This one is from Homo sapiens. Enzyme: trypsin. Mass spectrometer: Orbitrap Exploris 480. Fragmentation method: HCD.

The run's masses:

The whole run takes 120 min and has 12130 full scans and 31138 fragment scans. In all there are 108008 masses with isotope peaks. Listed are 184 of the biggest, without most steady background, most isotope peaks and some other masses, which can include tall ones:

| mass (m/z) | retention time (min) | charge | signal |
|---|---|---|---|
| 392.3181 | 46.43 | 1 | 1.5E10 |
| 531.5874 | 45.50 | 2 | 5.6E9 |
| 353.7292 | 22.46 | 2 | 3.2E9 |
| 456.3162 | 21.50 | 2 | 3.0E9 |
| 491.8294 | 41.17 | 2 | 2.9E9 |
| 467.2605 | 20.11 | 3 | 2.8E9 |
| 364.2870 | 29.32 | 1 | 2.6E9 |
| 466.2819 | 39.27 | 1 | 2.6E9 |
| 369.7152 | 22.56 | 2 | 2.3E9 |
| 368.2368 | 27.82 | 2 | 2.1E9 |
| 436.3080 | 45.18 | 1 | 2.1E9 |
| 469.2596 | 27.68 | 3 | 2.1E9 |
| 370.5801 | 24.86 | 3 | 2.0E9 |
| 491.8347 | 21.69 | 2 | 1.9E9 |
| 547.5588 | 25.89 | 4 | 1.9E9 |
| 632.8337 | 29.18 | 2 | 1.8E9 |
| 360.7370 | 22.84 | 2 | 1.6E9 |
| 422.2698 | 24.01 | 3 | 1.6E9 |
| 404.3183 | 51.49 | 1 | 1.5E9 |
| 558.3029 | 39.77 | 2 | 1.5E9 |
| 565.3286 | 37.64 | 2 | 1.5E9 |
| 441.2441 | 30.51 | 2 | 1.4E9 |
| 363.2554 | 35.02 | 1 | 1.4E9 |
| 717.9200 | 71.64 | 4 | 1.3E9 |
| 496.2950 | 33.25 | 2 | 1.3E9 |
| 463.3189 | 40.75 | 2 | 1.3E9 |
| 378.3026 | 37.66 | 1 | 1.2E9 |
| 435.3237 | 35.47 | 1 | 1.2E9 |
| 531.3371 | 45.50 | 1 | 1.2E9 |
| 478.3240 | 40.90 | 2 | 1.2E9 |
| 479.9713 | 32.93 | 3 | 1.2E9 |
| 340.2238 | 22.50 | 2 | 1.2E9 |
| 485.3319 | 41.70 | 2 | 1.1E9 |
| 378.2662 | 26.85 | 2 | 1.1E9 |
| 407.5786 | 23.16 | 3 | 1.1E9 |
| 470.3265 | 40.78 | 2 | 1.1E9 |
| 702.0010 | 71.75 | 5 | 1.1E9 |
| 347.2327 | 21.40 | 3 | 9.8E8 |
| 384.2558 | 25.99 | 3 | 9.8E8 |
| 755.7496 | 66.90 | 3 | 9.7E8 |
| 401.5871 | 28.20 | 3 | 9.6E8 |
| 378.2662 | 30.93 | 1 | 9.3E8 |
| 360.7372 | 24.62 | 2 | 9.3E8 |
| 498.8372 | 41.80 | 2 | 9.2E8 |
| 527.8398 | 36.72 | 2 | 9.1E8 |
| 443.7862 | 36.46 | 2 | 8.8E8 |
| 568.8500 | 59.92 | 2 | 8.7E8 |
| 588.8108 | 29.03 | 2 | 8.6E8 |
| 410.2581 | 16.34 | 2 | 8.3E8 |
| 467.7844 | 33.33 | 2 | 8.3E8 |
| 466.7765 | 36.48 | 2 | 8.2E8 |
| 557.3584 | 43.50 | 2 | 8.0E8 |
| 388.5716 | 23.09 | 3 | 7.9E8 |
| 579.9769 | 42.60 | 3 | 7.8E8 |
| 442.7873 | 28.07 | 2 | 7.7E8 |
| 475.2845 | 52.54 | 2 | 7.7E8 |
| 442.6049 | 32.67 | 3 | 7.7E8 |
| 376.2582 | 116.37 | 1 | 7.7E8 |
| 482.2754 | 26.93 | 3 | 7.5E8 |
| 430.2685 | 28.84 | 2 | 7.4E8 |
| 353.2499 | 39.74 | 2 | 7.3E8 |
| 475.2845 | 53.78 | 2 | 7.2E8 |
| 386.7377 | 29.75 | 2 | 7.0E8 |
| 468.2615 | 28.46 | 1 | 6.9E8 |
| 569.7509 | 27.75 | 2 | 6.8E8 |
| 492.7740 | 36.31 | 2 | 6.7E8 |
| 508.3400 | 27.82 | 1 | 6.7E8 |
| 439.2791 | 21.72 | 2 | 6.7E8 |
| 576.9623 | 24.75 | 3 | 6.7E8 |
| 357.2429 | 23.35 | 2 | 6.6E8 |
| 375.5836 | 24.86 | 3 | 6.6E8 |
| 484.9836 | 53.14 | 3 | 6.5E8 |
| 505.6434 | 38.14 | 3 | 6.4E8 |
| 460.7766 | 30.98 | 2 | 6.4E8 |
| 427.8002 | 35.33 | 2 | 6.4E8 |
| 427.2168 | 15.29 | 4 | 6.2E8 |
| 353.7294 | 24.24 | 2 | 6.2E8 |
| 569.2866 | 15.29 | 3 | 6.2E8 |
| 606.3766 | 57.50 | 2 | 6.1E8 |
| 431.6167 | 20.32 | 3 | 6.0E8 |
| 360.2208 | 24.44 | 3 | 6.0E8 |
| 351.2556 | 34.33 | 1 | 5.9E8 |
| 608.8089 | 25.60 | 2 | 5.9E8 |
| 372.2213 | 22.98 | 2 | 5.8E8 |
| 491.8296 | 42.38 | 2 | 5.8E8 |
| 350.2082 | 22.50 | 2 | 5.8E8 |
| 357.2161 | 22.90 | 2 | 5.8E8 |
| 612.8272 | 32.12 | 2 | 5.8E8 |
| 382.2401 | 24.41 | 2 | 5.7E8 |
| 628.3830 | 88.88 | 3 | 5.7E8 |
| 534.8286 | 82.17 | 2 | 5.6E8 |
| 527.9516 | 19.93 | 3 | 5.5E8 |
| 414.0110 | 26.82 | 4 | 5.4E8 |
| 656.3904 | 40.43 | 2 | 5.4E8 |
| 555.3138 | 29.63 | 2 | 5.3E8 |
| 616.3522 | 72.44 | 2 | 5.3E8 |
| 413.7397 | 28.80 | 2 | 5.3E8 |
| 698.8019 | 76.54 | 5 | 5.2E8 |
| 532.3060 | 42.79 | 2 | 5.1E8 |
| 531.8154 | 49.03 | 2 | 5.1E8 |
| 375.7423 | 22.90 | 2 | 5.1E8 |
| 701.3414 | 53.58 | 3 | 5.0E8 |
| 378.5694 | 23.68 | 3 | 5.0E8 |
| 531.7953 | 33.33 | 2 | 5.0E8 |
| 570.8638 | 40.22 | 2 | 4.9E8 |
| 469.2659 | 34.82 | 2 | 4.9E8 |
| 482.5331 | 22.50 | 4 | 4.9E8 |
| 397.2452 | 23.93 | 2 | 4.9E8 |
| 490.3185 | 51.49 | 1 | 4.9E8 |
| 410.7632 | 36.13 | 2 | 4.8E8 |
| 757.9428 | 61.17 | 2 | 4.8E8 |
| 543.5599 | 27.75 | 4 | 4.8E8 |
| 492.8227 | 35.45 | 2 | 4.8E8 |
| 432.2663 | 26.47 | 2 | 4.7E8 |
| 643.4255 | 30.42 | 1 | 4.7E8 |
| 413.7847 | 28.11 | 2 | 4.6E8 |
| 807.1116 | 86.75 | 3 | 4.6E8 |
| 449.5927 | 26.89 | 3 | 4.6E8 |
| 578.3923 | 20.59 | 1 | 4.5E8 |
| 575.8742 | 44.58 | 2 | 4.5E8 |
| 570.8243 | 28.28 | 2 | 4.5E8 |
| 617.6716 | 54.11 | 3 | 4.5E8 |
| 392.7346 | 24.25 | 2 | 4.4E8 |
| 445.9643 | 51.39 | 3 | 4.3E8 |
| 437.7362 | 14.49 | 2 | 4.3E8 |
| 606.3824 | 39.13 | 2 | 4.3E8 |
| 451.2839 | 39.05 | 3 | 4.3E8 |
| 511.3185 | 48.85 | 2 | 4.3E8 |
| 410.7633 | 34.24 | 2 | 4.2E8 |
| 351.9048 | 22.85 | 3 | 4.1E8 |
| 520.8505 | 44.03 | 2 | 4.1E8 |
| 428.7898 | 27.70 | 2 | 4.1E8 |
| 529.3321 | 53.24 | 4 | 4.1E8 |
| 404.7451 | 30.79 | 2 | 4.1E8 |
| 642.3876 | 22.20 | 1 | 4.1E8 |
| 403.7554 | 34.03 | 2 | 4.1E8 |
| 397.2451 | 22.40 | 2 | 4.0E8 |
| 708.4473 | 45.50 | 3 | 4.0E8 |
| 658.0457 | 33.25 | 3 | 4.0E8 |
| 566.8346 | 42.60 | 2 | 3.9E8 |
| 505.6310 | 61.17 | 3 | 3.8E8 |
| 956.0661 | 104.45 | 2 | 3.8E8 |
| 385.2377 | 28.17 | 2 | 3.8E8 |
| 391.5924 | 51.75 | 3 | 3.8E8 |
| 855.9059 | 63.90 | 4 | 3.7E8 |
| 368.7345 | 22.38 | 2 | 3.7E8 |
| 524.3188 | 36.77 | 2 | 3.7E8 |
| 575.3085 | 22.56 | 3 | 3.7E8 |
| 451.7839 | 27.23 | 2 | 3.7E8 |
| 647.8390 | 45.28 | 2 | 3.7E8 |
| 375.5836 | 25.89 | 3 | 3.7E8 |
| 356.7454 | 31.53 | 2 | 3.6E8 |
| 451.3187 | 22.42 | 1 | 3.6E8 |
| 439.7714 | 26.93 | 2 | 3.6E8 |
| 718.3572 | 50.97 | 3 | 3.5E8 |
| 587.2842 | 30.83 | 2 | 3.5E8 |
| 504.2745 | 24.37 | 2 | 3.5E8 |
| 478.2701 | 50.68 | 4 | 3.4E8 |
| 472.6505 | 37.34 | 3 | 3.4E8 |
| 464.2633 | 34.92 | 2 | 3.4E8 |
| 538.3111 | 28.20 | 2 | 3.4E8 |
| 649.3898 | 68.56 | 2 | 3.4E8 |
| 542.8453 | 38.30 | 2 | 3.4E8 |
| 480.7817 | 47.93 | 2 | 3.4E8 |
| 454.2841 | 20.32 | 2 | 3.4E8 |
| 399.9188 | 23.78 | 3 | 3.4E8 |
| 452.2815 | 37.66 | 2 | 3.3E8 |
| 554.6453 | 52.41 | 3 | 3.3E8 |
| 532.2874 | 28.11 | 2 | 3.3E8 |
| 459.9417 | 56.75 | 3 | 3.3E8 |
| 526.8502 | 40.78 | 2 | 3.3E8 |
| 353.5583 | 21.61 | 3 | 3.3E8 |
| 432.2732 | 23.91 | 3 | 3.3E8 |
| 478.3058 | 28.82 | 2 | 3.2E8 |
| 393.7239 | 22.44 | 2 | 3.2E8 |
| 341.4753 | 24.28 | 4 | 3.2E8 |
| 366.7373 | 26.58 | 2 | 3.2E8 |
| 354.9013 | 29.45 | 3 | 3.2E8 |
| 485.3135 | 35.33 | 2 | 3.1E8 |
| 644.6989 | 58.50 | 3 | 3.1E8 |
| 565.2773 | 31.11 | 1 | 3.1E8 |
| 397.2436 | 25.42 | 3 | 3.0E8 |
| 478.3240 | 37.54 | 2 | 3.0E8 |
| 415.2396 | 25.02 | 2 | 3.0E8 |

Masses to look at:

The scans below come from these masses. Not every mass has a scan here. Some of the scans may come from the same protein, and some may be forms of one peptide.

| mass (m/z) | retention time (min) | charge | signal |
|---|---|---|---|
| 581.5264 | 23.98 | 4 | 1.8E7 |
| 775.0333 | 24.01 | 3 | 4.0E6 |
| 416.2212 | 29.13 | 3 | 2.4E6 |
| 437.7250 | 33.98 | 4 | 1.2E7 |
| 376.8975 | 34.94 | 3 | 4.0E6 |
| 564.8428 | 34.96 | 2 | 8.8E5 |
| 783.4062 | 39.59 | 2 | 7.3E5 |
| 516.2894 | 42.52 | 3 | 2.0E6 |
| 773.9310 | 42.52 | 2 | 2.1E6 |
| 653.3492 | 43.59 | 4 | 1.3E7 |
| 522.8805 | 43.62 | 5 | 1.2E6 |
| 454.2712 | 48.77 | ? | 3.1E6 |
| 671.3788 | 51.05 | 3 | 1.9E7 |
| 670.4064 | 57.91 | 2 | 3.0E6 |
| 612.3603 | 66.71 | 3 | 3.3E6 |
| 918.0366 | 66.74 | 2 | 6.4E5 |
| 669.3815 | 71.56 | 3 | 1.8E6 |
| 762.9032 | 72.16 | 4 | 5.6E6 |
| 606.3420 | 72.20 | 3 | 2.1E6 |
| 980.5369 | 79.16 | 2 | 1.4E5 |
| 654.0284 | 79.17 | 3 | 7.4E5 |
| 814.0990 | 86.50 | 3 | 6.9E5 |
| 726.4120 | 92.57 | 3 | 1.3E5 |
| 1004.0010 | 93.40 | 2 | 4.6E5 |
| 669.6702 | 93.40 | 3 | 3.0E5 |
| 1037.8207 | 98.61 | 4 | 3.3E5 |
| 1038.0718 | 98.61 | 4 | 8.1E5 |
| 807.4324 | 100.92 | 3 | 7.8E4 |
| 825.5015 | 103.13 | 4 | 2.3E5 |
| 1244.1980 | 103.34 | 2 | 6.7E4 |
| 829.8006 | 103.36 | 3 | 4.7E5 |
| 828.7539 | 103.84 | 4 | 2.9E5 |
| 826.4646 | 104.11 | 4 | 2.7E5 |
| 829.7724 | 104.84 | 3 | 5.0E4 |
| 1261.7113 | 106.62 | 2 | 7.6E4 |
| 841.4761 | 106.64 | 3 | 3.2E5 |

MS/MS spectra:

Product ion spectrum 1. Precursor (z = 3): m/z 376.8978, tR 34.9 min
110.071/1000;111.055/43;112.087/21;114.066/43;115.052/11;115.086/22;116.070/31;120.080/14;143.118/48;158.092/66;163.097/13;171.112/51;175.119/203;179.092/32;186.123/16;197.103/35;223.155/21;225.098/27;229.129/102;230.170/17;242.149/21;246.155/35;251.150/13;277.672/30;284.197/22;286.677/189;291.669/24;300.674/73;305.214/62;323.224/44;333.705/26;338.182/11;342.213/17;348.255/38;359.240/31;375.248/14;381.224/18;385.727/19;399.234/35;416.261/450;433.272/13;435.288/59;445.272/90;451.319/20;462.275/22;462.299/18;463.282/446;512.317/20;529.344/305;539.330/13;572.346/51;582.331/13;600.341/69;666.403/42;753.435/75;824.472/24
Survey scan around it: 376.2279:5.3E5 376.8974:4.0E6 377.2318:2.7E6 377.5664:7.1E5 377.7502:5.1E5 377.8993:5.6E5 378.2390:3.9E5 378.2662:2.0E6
Assignments:
175.119	y1
246.155	y2
359.240	y3
416.261	y4
529.344	y5
666.403	y6
333.705	y6²⁺
753.435	y7
463.282	b2
600.341	b3
300.674	b3²⁺
385.727	b5²⁺
158.092	y1-NH3
229.129	y2-NH3
342.213	y3-NH3
399.234	y4-NH3
512.317	y5-NH3
445.272	b2-H2O
582.331	b3-H2O
291.669	b3-H2O²⁺
348.255	a1
435.288	a2
572.346	a3
143.118	LG-CO internal
171.112	LG internal
197.103	SH-CO internal
223.155	HL-CO internal
225.098	SH internal
242.149	GLA internal
251.150	HL internal
284.197	LGL internal
338.182	SHL internal
110.071	immonium H
112.087	immonium R-NH3
305.214	cleaved tag
Best match: (tmtpro)-ASHLGLAR
Probability: 0.99
Runners-up: -

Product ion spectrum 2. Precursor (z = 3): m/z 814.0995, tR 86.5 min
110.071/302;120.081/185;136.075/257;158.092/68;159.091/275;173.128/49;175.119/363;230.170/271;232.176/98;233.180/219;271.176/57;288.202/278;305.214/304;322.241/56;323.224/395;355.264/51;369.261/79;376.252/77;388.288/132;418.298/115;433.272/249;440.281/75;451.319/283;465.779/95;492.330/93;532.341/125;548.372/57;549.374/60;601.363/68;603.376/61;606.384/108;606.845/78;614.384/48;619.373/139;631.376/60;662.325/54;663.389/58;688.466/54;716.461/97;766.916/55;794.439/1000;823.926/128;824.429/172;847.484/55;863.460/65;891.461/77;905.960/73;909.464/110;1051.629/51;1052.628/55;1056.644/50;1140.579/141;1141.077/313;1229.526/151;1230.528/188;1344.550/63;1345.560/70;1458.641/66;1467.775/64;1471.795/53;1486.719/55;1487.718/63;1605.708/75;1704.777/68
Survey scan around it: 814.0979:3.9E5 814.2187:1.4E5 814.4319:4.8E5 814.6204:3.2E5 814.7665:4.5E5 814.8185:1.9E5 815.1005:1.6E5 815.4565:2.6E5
Assignments:
175.119	y1
288.202	y2
631.376	y5
794.439	y6
909.464	y7
1229.526	y9
1344.550	y10
369.261	b1²⁺
492.330	b3²⁺
606.384	b5²⁺
823.926	b8²⁺
158.092	y1-NH3
271.176	y2-NH3
891.461	y7-H2O
120.081	immonium F
136.075	immonium Y
305.214	cleaved tag
824.429	b8²⁺ 13C
1230.528	y9 13C
1345.560	y10 13C
Best match: (tmtpro)-K(tmtpro)VFLDC(cam)C(cam)N(deam)YITELR
Probability: 0.99
Runners-up: -

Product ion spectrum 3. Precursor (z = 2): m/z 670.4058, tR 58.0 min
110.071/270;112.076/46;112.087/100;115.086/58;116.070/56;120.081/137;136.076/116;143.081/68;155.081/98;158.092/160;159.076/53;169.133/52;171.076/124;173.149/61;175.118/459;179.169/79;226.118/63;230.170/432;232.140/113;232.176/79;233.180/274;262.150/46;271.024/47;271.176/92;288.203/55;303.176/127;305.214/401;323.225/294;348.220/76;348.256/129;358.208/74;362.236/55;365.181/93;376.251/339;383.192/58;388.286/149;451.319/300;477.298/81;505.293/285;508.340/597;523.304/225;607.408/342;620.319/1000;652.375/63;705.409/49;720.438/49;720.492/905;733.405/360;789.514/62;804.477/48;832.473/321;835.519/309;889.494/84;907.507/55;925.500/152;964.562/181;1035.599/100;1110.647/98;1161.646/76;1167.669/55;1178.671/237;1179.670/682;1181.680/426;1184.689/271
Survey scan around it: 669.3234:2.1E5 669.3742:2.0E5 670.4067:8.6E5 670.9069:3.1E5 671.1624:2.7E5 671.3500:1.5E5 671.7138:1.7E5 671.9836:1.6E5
Assignments:
451.319	y1
508.340	y2
607.408	y3
720.492	y4
835.519	y5
964.562	y6
376.251	b1
505.293	b2
620.319	b3
733.405	b4
832.473	b5
889.494	b6
348.256	a1
477.298	a2
705.409	a4
804.477	a5
305.214	cleaved tag
Best match: (tmtpro)-AEDLVGK(tmtpro)
Probability: 0.99
Runners-up: -

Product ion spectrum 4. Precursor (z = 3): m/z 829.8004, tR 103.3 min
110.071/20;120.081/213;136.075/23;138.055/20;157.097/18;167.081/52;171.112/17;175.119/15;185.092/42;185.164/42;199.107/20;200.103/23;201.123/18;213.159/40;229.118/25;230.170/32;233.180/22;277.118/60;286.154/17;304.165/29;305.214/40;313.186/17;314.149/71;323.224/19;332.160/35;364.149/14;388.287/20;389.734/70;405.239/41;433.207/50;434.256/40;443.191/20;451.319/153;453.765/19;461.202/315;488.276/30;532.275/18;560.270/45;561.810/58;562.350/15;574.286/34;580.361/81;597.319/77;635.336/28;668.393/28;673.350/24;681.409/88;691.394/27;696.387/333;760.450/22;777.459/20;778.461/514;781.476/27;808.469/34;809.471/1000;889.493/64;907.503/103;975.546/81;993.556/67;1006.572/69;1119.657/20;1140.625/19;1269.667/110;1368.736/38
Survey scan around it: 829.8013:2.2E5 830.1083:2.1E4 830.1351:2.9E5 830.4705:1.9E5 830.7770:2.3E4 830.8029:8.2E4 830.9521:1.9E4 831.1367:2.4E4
Assignments:
451.319	y1
580.361	y2
681.409	y3
778.461	y4
389.734	y4²⁺
907.503	y5
1006.572	y6
1119.657	y7
434.256	b1
597.319	b2
696.387	b3
809.471	b4
993.556	b6
1140.625	b7
1269.667	b8
1368.736	b9
562.350	y2-H2O
760.450	y4-H2O
889.493	y5-H2O
975.546	b6-H2O
668.393	a3
781.476	a4
157.097	PS-CO internal
167.081	PS-H2O internal
171.112	PT-CO internal
185.092	PS internal
185.164	VL-CO internal
199.107	PT internal
201.123	EV-CO internal
213.159	VL internal
229.118	EV internal
277.118	FE internal
314.149	PSF-H2O internal
332.160	PSF internal
364.149	SFE internal
461.202	PSFE internal
560.270	PSFEV internal
673.350	PSFEVI internal
120.081	immonium F
136.075	immonium Y
305.214	cleaved tag
Best match: (tmtpro)-EYVLPSFEVIVEPTEK(tmtpro)
Probability: 0.99
Runners-up: -

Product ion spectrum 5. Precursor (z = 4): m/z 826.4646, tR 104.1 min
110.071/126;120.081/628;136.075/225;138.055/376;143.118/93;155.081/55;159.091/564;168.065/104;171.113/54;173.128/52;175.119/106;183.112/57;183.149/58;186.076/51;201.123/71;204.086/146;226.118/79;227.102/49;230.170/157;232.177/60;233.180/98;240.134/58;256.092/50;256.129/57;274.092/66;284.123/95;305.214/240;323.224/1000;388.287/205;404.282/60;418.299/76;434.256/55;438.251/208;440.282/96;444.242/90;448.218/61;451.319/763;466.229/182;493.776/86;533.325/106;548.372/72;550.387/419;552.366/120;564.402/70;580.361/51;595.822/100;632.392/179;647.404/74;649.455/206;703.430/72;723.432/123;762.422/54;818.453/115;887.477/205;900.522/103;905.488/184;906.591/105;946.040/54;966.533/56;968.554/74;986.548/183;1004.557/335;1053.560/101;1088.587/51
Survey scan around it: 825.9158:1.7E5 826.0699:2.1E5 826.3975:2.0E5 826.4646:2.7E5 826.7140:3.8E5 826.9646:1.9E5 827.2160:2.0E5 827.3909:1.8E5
Assignments:
451.319	y1
550.387	y2
649.455	y3
906.591	y6
900.522	y11²⁺
434.256	b1
533.325	b2
632.392	b3
703.430	b4
818.453	b5
905.488	b6
1004.557	b7
968.554	b12²⁺
887.477	b6-H2O
986.548	b7-H2O
647.404	DVK(tmtpro) internal
159.091	immonium W
305.214	cleaved tag
Best match: (tmtpro)-EVVADSVWVDVK(tmtpro)DSC(cam)VGSLVVK(tmtpro)
Probability: 0.99
Runners-up: -

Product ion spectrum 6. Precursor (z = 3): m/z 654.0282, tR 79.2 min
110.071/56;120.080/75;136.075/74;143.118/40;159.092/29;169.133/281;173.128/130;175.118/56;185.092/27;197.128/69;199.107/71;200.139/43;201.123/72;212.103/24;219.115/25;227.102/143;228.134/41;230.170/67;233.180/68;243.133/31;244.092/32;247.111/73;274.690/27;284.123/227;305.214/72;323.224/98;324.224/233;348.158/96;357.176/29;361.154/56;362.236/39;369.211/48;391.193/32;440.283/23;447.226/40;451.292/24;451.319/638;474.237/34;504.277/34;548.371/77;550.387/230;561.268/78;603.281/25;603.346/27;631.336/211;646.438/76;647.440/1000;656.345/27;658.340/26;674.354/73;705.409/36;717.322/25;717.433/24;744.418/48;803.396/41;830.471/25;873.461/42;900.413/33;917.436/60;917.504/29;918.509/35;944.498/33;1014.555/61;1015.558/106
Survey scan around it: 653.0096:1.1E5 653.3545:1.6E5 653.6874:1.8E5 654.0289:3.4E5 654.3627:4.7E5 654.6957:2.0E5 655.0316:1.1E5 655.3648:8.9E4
Assignments:
451.319	y1
550.387	y2
647.440	y3
324.224	y3²⁺
201.123	b2
348.158	b3
447.226	b4
561.268	b5
674.354	b6
803.396	b7
917.436	b8
656.345	b6-H2O
900.413	b8-NH3
173.128	a2
169.133	PV-CO internal
197.128	PV internal
199.107	PE-CO internal
200.139	NI-CO internal
212.103	NP internal
219.115	VM(ox)-CO internal
227.102	PE internal
228.134	NI internal
243.133	IE internal
244.092	EN internal
247.111	VM(ox) internal
284.123	PEG internal
357.176	NIE internal
361.154	M(ox)VN internal
474.237	M(ox)VNI internal
305.214	cleaved tag
Best match: TVM(ox)VNIENPEGIPVK(tmtpro)
Probability: 0.99
Runners-up: -

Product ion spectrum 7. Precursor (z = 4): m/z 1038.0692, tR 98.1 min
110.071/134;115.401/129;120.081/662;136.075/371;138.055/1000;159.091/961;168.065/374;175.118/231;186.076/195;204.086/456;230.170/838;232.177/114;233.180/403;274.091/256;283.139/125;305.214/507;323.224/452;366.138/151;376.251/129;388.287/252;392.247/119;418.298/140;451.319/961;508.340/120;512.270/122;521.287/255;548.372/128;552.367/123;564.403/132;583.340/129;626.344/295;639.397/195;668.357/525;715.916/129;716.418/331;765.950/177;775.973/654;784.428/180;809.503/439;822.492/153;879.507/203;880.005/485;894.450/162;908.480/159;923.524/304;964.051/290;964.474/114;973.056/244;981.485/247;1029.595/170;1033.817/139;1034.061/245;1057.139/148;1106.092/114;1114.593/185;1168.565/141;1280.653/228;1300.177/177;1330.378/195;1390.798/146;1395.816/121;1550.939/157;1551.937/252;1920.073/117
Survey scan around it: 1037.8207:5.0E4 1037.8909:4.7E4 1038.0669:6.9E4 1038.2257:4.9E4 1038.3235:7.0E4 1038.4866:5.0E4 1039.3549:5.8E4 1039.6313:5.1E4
Assignments:
451.319	y1
552.367	y2
639.397	y3
809.503	y5
1550.939	y9
775.973	y9²⁺
392.247	b1
521.287	b2
668.357	b3
894.450	b5
981.485	b6
1280.653	b8
120.081	immonium F
159.091	immonium W
305.214	cleaved tag
1551.937	y9 13C
Best match: (tmtpro)-SEFPESWLWNVEDLK(tmtpro)EPPK(tmtpro)N(deam)GISTK(tmtpro) isolated at M+1
Probability: 0.50
Runners-up: (tmtpro)-SEFPESWLWN(deam)VEDLK(tmtpro)EPPK(tmtpro)N(deam)GISTK(tmtpro), 0.30
The extra dalton could be deamidation or an isotope peak.

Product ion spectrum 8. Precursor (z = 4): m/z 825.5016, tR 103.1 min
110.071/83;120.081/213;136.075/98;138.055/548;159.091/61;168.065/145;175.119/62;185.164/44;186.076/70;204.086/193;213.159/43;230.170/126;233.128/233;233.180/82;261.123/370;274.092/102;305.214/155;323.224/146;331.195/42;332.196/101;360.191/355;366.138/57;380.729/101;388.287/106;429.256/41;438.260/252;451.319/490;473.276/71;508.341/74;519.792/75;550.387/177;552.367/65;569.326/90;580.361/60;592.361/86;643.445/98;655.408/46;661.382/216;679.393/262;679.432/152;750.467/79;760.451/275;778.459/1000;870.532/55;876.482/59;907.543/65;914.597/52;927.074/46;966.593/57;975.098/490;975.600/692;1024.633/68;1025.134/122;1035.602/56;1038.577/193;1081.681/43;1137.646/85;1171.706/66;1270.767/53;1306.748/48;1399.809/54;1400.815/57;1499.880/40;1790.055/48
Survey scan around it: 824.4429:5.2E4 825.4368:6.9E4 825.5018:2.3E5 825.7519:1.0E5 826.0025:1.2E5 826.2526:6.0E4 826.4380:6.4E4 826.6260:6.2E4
Assignments:
451.319	y1
550.387	y2
679.432	y3
907.543	y5
1035.602	y6
1306.748	y9
580.361	y10³⁺
975.098	y12²⁺
1024.633	y13²⁺
592.361	b3
679.393	b4
778.459	b5
1038.577	b7
1137.646	b8
966.593	y12-NH3²⁺
661.382	b4-H2O
760.451	b5-H2O
750.467	a5
185.164	VI-CO internal
213.159	VI internal
233.128	PY-CO internal
261.123	PY internal
360.191	VPY internal
473.276	PYVI internal
643.445	PLK(tmtpro) internal
914.597	PLK(tmtpro)TGL internal
136.075	immonium Y
305.214	cleaved tag
975.600	y12²⁺ 13C
1025.134	y13²⁺ 13C
Best match: (tmtpro)-SSLSVPYVIVPLK(tmtpro)TGLQEVEVK(tmtpro) isolated at M+1
Probability: 0.99
Runners-up: -

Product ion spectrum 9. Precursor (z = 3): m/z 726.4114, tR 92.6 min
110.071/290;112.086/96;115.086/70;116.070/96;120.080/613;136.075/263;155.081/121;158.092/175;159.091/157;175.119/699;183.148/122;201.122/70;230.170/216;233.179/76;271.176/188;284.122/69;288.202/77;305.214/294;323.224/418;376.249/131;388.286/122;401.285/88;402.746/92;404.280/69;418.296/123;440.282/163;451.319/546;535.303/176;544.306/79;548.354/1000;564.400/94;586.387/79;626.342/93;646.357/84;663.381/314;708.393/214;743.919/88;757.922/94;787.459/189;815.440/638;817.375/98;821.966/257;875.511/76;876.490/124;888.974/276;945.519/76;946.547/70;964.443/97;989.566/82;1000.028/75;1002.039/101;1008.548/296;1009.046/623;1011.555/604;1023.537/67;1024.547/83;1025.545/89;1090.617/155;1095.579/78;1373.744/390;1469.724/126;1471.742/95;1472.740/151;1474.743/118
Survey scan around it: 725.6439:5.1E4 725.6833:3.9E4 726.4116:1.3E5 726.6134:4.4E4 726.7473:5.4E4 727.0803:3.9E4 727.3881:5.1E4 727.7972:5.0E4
Assignments:
175.119	y1
288.202	y2
401.285	y3
548.354	y4
663.381	y5
876.490	y7
989.566	y8
1090.617	y9
1373.744	y12
821.966	y14²⁺
535.303	b2
402.746	b4²⁺
544.306	b7²⁺
708.393	b10²⁺
757.922	b11²⁺
815.440	b12²⁺
888.974	b13²⁺
945.519	b14²⁺
158.092	y1-NH3
271.176	y2-NH3
646.357	y5-NH3
787.459	b4-NH3
155.081	PG internal
284.122	PGE internal
112.086	immonium R-NH3
120.080	immonium F
305.214	cleaved tag
Best match: (tmtpro)-TELRPGETLNVN(deam)FLLR
Probability: 0.99
Runners-up: -

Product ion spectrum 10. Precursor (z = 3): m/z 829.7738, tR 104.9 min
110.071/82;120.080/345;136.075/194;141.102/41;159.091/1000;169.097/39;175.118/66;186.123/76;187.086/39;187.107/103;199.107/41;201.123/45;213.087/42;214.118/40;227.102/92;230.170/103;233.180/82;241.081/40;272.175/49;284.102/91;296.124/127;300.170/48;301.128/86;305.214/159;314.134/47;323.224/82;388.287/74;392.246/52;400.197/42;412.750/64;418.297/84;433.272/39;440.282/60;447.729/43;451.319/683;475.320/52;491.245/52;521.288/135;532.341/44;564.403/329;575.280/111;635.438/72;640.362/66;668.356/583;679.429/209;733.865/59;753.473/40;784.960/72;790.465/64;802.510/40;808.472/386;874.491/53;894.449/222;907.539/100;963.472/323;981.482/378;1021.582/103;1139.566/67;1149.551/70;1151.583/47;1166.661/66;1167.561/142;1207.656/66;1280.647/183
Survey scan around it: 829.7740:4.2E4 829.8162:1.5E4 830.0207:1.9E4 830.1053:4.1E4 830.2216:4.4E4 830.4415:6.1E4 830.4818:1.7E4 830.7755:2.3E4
Assignments:
451.319	y1
564.403	y2
679.429	y3
808.472	y4
907.539	y5
1021.582	y6
1207.656	y7
392.246	b1
521.288	b2
668.356	b3
894.449	b5
981.482	b6
1167.561	b7
1280.647	b8
790.465	y4-H2O
963.472	b6-H2O
1149.551	b7-H2O
640.362	a3
1139.566	a7
186.123	NV-CO internal
199.107	PE-CO internal
214.118	NV internal
227.102	PE internal
272.175	WL-CO internal
296.124	PES-H2O internal
300.170	WL internal
301.128	WN internal
314.134	PES internal
400.197	WNV internal
120.080	immonium F
159.091	immonium W
305.214	cleaved tag
Best match: (tmtpro)-SEFPESWLWNVEDLK(tmtpro)
Probability: 0.99
Runners-up: -

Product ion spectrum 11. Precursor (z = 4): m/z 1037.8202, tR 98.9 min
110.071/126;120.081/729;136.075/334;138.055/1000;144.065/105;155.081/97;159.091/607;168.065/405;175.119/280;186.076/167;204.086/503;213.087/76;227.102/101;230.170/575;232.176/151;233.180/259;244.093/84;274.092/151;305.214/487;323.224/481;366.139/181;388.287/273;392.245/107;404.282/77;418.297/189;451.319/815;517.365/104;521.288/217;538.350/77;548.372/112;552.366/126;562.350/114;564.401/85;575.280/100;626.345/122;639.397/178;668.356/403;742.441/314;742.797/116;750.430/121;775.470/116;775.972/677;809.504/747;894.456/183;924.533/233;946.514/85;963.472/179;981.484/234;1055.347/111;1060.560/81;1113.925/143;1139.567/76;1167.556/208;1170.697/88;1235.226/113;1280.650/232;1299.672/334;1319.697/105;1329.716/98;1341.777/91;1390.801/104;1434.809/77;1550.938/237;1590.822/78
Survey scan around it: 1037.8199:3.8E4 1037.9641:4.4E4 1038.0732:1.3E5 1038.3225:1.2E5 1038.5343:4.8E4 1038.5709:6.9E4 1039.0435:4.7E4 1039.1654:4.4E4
Relative to scan 10, this peptide measures about 1660.95 Da heavier. Shared peaks include scan 10's b1, b2, b3, b5, b6, b7, b8 and y1.
Assignments:
451.319	y1
552.366	y2
639.397	y3
809.504	y5
924.533	y6
1550.938	y9
775.972	y9²⁺
1170.697	y13²⁺
1235.226	y14²⁺
1341.777	y16²⁺
1434.809	y17²⁺
392.245	b1
521.288	b2
668.356	b3
894.456	b5
981.484	b6
1167.556	b7
1280.650	b8
1299.672	b16²⁺
1113.925	b20³⁺
963.472	b6-H2O
1139.567	a7
227.102	PE internal
562.350	K(tmtpro)E internal
742.441	PPK(tmtpro)N(deam) internal
120.081	immonium F
159.091	immonium W
305.214	cleaved tag
Best match: (tmtpro)-SEFPESWLWNVEDLK(tmtpro)EPPK(tmtpro)N(deam)GISTK(tmtpro)
Probability: 0.99
Runners-up: -

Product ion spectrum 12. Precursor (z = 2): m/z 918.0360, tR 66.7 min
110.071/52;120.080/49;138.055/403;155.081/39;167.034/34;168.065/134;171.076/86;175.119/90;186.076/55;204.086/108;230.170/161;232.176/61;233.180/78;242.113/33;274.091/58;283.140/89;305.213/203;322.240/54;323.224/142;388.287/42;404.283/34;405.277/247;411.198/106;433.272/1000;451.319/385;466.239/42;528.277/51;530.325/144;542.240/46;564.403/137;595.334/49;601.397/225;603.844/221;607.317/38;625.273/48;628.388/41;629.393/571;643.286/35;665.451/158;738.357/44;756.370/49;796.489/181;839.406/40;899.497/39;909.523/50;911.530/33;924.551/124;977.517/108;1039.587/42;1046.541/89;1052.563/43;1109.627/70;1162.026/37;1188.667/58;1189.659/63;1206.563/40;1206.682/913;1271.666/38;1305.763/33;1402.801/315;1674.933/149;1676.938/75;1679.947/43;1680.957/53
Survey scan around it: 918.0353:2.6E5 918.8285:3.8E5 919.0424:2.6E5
Assignments:
451.319	y1
564.403	y2
665.451	y3
796.489	y4
924.551	y5
1109.627	y7
1206.682	y8
603.844	y8²⁺
1402.801	y10
433.272	b1
530.325	b2
629.393	b3
911.530	b6
1039.587	b7
1271.666	b9
1188.667	y8-H2O
1189.659	y8-NH3
595.334	y8-NH3²⁺
405.277	a1
601.397	a3
909.523	precursor-NH3²⁺
155.081	PG internal
283.140	PGQ internal
411.198	PGQQ internal
542.240	PGQQM internal
607.317	PVPGQQ internal
643.286	PGQQMT internal
305.213	cleaved tag
Best match: (tmtpro)-QPVPGQQMTLK(tmtpro)
Probability: 0.99
Runners-up: -

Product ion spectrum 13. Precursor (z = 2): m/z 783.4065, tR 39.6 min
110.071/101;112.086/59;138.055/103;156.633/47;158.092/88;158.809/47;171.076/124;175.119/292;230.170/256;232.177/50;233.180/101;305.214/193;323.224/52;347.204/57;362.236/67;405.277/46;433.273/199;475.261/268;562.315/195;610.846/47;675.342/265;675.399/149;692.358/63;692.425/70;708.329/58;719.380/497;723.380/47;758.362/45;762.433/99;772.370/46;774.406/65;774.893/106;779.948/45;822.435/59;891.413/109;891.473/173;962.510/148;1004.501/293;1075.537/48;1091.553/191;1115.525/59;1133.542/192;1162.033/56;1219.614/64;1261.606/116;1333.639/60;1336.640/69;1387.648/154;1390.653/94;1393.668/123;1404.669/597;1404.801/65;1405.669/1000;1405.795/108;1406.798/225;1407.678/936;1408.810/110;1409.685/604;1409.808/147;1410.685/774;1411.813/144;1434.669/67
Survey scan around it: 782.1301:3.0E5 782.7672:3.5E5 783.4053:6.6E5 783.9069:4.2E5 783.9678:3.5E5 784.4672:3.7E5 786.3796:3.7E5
Assignments:
175.119	y1
347.204	y3
475.261	y4
675.342	y6
891.413	y8
1004.501	y9
1133.542	y10
433.273	b1
562.315	b2
675.399	b3
762.433	b4
891.473	b5
962.510	b6
1091.553	b7
1219.614	b8
158.092	y1-NH3
1115.525	y10-H2O
405.277	a1
774.406	precursor-H2O²⁺
774.893	precursor-NH3²⁺
112.086	immonium R-NH3
305.214	cleaved tag
Best match: (tmtpro)-QELSEAEQATR
Probability: 0.99
Runners-up: -

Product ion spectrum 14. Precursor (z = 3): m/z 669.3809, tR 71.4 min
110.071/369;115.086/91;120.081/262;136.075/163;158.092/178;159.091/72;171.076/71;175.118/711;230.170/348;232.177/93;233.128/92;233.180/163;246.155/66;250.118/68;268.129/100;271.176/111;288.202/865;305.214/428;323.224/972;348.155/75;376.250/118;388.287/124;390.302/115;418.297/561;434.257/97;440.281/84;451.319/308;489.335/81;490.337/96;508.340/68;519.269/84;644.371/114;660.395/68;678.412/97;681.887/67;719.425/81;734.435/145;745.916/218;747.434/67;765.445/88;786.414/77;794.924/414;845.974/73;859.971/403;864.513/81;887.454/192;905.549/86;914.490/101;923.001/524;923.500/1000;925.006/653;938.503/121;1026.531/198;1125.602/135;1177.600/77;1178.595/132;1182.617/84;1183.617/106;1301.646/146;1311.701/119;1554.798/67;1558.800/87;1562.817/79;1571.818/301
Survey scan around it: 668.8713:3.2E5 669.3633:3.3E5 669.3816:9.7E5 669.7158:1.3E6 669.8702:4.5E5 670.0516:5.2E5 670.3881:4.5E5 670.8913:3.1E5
Assignments:
175.118	y1
288.202	y2
644.371	y5
887.454	y7
794.924	y13²⁺
418.297	b1
678.412	b3
765.445	b4
864.513	b5
681.887	b9²⁺
745.916	b10²⁺
859.971	b12²⁺
158.092	y1-NH3
271.176	y2-NH3
1026.531	y8-NH3
1125.602	y9-NH3
1311.701	y11-NH3
1571.818	y13-NH3
786.414	y13-NH3²⁺
747.434	b4-H2O
390.302	a1
348.155	PYS internal
136.075	immonium Y
305.214	cleaved tag
Best match: (tmtpro)-LPYSVVRNEQVEIR
Probability: 0.99
Runners-up: -

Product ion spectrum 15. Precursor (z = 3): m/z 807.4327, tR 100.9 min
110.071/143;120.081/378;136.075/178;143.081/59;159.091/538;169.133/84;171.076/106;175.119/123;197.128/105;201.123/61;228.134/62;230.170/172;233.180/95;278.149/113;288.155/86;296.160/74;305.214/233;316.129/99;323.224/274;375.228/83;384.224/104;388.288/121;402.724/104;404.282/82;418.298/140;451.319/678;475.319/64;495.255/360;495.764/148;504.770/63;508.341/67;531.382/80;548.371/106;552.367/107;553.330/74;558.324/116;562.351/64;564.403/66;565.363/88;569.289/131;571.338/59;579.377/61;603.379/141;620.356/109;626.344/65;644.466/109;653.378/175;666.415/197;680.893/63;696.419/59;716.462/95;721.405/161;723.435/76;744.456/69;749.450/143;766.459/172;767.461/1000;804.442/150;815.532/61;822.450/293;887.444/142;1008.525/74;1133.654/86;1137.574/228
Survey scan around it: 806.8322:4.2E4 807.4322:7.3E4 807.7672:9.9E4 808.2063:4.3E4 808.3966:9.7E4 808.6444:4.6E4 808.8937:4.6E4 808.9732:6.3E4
Assignments:
451.319	y1
653.378	y3
887.444	y5
620.356	b3
721.405	b4
822.450	b5
1008.525	b6
1137.574	b7
804.442	b5-H2O
159.091	immonium W
305.214	cleaved tag
Best match: (tmtpro)-DSITTWEILAVSM(ox)SDK(tmtpro)
Probability: 0.99
Runners-up: -

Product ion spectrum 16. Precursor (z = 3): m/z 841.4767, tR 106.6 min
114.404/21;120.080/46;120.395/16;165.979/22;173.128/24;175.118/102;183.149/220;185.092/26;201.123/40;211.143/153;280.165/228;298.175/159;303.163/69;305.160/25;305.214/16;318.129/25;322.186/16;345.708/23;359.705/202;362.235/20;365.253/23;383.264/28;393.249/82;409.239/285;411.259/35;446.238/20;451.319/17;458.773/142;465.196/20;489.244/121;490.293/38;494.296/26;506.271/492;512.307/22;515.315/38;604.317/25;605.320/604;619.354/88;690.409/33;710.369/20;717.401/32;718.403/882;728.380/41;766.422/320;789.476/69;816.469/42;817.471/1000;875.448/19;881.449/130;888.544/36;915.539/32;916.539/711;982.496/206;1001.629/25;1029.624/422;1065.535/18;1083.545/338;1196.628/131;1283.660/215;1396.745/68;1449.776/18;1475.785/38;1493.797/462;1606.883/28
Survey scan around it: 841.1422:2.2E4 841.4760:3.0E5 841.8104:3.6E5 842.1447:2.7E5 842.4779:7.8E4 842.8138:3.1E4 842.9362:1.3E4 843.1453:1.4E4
Assignments:
175.118	y1
322.186	y2
506.271	y4
619.354	y5
766.422	y6
881.449	y7
982.496	y8
1083.545	y9
1196.628	y10
1283.660	y11
1396.745	y12
1493.797	y13
1606.883	y14
362.235	b1
490.293	b2
605.320	b3
718.403	b4
817.471	b5
916.539	b6
1029.624	b7
305.160	y2-NH3
489.244	y4-NH3
1065.535	y9-H2O
1475.785	y13-H2O
690.409	a4
789.476	a5
888.544	a6
1001.629	a7
173.128	LS-CO internal
183.149	LP-CO internal
185.092	PS internal
201.123	LS internal
211.143	LP internal
280.165	PLS-H2O internal
298.175	PLS internal
318.129	TTD internal
411.259	LPLS internal
465.196	TTDF internal
512.307	PLSIT internal
120.080	immonium F
305.214	cleaved tag
Best match: (tmtpro)-GQDLVVLPLSITTDFIPSFR
Probability: 0.99
Runners-up: -

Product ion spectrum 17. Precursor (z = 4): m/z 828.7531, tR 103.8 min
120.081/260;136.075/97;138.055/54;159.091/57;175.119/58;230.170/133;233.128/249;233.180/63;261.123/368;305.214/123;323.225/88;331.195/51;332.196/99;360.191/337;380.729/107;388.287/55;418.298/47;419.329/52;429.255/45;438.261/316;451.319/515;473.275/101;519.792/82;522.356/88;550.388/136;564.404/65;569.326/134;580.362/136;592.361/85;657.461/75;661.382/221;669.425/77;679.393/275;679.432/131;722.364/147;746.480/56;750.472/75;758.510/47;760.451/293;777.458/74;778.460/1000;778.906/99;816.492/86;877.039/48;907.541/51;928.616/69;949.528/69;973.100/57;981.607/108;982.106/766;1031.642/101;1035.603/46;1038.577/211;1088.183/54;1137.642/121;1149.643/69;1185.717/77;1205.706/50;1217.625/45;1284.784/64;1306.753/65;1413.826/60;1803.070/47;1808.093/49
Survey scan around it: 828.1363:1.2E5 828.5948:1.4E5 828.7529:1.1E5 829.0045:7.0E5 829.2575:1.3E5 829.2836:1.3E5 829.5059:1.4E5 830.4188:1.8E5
Assignments: no ion series assigned
Best match: none found

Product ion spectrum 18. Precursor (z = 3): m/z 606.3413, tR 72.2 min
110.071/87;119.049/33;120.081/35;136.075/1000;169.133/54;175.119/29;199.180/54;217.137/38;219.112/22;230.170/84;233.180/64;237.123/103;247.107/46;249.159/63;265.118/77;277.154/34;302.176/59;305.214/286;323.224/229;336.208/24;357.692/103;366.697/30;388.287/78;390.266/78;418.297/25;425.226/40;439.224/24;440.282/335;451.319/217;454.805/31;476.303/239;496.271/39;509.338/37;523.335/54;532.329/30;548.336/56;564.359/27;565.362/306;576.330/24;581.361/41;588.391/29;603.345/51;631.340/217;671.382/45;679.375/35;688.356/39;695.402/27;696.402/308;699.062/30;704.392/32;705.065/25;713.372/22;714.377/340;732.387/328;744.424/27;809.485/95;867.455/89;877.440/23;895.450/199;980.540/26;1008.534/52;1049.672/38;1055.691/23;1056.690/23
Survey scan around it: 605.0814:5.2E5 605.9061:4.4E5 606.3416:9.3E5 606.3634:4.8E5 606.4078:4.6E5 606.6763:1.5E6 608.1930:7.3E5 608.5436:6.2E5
Assignments:
451.319	y1
565.362	y2
696.402	y3
809.485	y4
631.340	b2
732.387	b3
895.450	b4
1008.534	b5
548.336	y2-NH3
679.375	y3-NH3
714.377	b3-H2O
877.440	b4-H2O
440.282	a1
603.345	a2
704.392	a3
867.455	a4
980.540	a5
237.123	YT-CO internal
247.107	YT-H2O internal
249.159	YL-CO internal
265.118	YT internal
277.154	YL internal
136.075	immonium Y
305.214	cleaved tag
Best match: (tmtpro)-YYTYLIMNK(tmtpro)
Probability: 0.99
Runners-up: -

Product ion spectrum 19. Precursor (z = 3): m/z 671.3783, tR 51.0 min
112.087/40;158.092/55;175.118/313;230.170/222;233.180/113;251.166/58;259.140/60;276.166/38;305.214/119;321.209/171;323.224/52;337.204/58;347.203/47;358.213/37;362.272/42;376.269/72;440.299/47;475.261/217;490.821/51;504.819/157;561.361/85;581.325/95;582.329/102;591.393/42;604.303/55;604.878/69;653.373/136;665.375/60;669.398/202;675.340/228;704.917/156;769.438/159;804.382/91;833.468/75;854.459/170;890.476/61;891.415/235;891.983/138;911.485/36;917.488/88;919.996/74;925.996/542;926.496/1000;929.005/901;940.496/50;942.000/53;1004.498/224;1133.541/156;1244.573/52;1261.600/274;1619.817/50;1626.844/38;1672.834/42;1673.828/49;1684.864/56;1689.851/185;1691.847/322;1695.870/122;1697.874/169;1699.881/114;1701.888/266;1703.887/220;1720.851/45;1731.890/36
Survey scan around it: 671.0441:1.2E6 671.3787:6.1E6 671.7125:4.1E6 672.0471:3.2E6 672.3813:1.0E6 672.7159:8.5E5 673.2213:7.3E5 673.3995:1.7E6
Assignments: no ion series assigned
Best match: unknown

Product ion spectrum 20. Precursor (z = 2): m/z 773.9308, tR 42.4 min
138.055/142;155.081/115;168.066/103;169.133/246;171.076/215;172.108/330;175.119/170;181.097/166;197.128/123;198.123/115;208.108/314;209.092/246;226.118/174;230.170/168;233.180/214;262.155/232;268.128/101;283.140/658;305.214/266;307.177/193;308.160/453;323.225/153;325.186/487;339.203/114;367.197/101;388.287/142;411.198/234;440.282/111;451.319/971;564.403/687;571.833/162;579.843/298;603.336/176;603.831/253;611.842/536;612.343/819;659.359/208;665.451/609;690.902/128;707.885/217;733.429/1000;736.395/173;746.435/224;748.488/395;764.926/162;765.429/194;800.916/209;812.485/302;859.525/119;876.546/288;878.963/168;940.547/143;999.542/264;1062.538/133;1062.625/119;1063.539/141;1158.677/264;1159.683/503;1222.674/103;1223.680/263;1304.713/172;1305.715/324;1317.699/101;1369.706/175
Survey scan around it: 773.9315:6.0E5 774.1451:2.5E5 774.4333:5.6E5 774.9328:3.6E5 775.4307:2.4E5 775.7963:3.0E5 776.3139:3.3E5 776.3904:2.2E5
Relative to scan 12, the neutral mass is about 288.21 Da lighter. Recurring here: that scan's y1, y2 and y3.
Assignments:
451.319	y1
564.403	y2
665.451	y3
812.485	y4
940.547	y5
1222.674	y8
611.842	y8²⁺
226.118	b2
325.186	b3
748.488	y4-CH4SO
876.546	y5-CH4SO
1158.677	y8-CH4SO
579.843	y8-CH4SO²⁺
1304.713	y9-NH3
208.108	b2-H2O
209.092	b2-NH3
307.177	b3-H2O
308.160	b3-NH3
198.123	a2
764.926	precursor-H2O²⁺
283.140	PGQ internal
411.198	PGQQ internal
305.214	cleaved tag
765.429	precursor-H2O²⁺ 13C
Best match: QPVPGQQM(ox)TLK(tmtpro)
Probability: 0.99
Runners-up: -

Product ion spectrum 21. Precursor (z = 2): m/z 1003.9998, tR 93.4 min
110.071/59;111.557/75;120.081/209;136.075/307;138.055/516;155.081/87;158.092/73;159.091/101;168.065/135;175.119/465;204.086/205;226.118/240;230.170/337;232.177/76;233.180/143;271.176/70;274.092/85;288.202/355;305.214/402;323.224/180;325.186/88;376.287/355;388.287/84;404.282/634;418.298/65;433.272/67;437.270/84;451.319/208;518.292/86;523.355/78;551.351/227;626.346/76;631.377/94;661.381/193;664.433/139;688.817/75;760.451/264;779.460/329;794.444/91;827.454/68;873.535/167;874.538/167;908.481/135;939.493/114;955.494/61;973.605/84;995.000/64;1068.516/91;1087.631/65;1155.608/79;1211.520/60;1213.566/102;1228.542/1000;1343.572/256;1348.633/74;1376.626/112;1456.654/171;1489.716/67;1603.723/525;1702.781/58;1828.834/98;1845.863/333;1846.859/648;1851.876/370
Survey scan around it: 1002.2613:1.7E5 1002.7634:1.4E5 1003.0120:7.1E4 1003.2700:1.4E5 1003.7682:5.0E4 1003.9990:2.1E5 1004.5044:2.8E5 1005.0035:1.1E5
Compared with scan 2, the neutral mass is about 433.29 Da lighter. The peaks in common include scan 2's y1, y2, y5 and y6.
Assignments:
175.119	y1
288.202	y2
518.292	y4
631.377	y5
794.444	y6
908.481	y7
1068.516	y8
1228.542	y9
1343.572	y10
1456.654	y11
1603.723	y12
404.282	b1
551.351	b2
664.433	b3
779.460	b4
939.493	b5
1213.566	b7
1376.626	b8
1489.716	b9
158.092	y1-NH3
271.176	y2-NH3
1211.520	y9-NH3
1702.781	b11-NH3
376.287	a1
523.355	a2
1348.633	a8
995.000	precursor-H2O²⁺
120.081	immonium F
136.075	immonium Y
305.214	cleaved tag
Best match: (tmtpro)-VFLDC(cam)C(cam)NYITELR
Probability: 0.99
Runners-up: -

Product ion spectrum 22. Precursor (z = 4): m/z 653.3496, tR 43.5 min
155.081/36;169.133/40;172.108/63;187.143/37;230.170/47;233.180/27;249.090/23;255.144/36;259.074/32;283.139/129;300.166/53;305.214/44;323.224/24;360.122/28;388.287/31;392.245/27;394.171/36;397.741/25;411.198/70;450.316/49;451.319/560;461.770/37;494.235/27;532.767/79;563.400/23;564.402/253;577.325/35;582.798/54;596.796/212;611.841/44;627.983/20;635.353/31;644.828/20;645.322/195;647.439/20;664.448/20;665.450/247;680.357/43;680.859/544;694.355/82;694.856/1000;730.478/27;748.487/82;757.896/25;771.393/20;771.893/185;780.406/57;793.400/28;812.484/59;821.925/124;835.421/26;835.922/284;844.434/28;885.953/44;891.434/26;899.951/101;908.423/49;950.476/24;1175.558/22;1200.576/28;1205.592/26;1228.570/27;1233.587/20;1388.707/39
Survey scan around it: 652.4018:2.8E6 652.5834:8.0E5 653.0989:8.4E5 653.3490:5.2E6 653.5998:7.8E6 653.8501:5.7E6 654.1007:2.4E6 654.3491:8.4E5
Compared with scan 20, this peptide measures about 1063.52 Da heavier. Recurring here: scan 20's y1, y2, y3, y4 and y8²⁺. Shifted by that mass: that scan's b3 to 1388.707 (b10 here).
Assignments:
451.319	y1
564.402	y2
665.450	y3
812.484	y4
611.841	y8²⁺
392.245	b1
577.325	b3
793.400	b5
908.423	b6
532.767	b7²⁺
596.796	b8²⁺
645.322	b9²⁺
1388.707	b10
694.856	b10²⁺
771.893	b12²⁺
835.922	b13²⁺
899.951	b14²⁺
647.439	y3-H2O
748.487	y4-CH4SO
397.741	y4-H2O²⁺
461.770	y5-H2O²⁺
1175.558	b8-NH3
891.434	b14-NH3²⁺
155.081	PG internal
249.090	M(ox)T internal
283.139	PGQ internal
411.198	PGQQ internal
305.214	cleaved tag
Best match: (tmtpro)-SGQSEDRQPVPGQQM(ox)TLK(tmtpro)
Probability: 0.99
Runners-up: -

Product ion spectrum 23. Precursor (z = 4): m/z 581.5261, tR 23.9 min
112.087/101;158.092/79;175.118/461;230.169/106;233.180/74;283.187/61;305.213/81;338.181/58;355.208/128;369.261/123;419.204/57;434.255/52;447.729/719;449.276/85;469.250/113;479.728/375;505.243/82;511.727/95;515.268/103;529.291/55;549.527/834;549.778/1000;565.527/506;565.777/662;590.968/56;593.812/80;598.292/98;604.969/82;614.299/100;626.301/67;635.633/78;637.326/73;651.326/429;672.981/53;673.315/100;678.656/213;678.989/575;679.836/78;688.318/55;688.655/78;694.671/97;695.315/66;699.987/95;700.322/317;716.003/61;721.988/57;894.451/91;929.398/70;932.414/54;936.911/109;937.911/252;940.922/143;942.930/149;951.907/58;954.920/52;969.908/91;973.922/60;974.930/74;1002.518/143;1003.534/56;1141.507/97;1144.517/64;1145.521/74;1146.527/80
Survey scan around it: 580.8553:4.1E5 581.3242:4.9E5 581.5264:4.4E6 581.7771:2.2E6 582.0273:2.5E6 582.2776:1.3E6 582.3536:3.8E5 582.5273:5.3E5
Assignments:
175.118	y1
419.204	y3
511.727	y8²⁺
369.261	b1²⁺
449.276	b2²⁺
529.291	b3²⁺
593.812	b4²⁺
651.326	b5²⁺
679.836	b6²⁺
635.633	b10³⁺
158.092	y1-NH3
355.208	y3-CH4SO
469.250	y4-CH4SO
598.292	y5-CH4SO
479.728	y8-CH4SO²⁺
565.527	precursor-CH4SO⁴⁺
112.087	immonium R-NH3
305.213	cleaved tag
565.777	precursor-CH4SO⁴⁺ 13C
Best match: (tmtpro)-K(tmtpro)C(cam)C(cam)EDGM(ox)RENPM(ox)R
Probability: 0.99
Runners-up: -

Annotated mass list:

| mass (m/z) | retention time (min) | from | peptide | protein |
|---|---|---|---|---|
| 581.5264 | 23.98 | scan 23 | (tmtpro)-K(tmtpro)C(cam)C(cam)EDGM(ox)RENPM(ox)R | C3 |
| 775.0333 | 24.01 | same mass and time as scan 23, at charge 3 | (tmtpro)-K(tmtpro)C(cam)C(cam)EDGM(ox)RENPM(ox)R | C3 |
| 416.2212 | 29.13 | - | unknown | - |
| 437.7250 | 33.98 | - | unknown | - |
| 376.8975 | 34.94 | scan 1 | (tmtpro)-ASHLGLAR | C3 |
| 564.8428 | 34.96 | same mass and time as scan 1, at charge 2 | (tmtpro)-ASHLGLAR | C3 |
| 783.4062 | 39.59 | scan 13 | (tmtpro)-QELSEAEQATR | C3 |
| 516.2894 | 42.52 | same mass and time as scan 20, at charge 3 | QPVPGQQM(ox)TLK(tmtpro) | C3 |
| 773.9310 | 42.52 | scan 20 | QPVPGQQM(ox)TLK(tmtpro) | C3 |
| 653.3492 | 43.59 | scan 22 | (tmtpro)-SGQSEDRQPVPGQQM(ox)TLK(tmtpro) | C3 |
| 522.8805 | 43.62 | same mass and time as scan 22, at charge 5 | (tmtpro)-SGQSEDRQPVPGQQM(ox)TLK(tmtpro) | C3 |
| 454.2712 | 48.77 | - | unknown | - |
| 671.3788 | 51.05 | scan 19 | unknown | - |
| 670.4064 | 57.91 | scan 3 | (tmtpro)-AEDLVGK(tmtpro) | C3 (or a close relative) |
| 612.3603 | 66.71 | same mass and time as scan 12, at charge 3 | (tmtpro)-QPVPGQQMTLK(tmtpro) | C3 |
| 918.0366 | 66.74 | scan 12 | (tmtpro)-QPVPGQQMTLK(tmtpro) | C3 |
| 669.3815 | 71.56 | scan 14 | (tmtpro)-LPYSVVRNEQVEIR | C3 |
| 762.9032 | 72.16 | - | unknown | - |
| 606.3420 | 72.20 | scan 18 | (tmtpro)-YYTYLIMNK(tmtpro) | C3 |
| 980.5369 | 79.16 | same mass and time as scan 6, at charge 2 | TVM(ox)VNIENPEGIPVK(tmtpro) | C3 |
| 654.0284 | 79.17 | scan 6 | TVM(ox)VNIENPEGIPVK(tmtpro) | C3 |
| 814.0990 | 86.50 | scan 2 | (tmtpro)-K(tmtpro)VFLDC(cam)C(cam)N(deam)YITELR | C3 |
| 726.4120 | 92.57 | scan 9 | (tmtpro)-TELRPGETLNVN(deam)FLLR | C3 |
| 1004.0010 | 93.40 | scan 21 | (tmtpro)-VFLDC(cam)C(cam)NYITELR | C3 |
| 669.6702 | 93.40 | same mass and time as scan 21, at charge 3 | (tmtpro)-VFLDC(cam)C(cam)NYITELR | C3 |
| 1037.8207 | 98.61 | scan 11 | (tmtpro)-SEFPESWLWNVEDLK(tmtpro)EPPK(tmtpro)N(deam)GISTK(tmtpro) | C3 |
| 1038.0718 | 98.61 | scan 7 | (tmtpro)-SEFPESWLWNVEDLK(tmtpro)EPPK(tmtpro)N(deam)GISTK(tmtpro) isolated at M+1 (uncertain) | C3, if the peptide is right |
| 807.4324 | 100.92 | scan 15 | (tmtpro)-DSITTWEILAVSM(ox)SDK(tmtpro) | C3 |
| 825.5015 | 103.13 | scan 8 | (tmtpro)-SSLSVPYVIVPLK(tmtpro)TGLQEVEVK(tmtpro) isolated at M+1 | C3 |
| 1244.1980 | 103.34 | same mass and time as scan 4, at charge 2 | (tmtpro)-EYVLPSFEVIVEPTEK(tmtpro) | C3 |
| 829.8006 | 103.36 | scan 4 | (tmtpro)-EYVLPSFEVIVEPTEK(tmtpro) | C3 |
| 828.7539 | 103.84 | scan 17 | unknown | - |
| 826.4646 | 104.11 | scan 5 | (tmtpro)-EVVADSVWVDVK(tmtpro)DSC(cam)VGSLVVK(tmtpro) | C3 |
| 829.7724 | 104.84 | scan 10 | (tmtpro)-SEFPESWLWNVEDLK(tmtpro) | C3 |
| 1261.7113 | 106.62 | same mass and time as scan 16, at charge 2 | (tmtpro)-GQDLVVLPLSITTDFIPSFR | C3 |
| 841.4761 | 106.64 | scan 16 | (tmtpro)-GQDLVVLPLSITTDFIPSFR | C3 |

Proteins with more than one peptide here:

- Scans 1, 2, 3, 4, 5, 6, 8, 9, 10, 11, 12, 13, 14, 15, 16, 18, 20, 21, 22 and 23: 19 peptides of Complement C3 (C3, P01024). These scans cover residues 162-176, 226-241, 316-322, 429-439, 463-478, 489-497, 511-530, 545-584, 692-704, 722-735, 741-748, 765-789, 797-812, 835-848 and 892-913 of its 1663 residues. 1 of the peptides could also come from a close relative. Scan 7 may belong here too.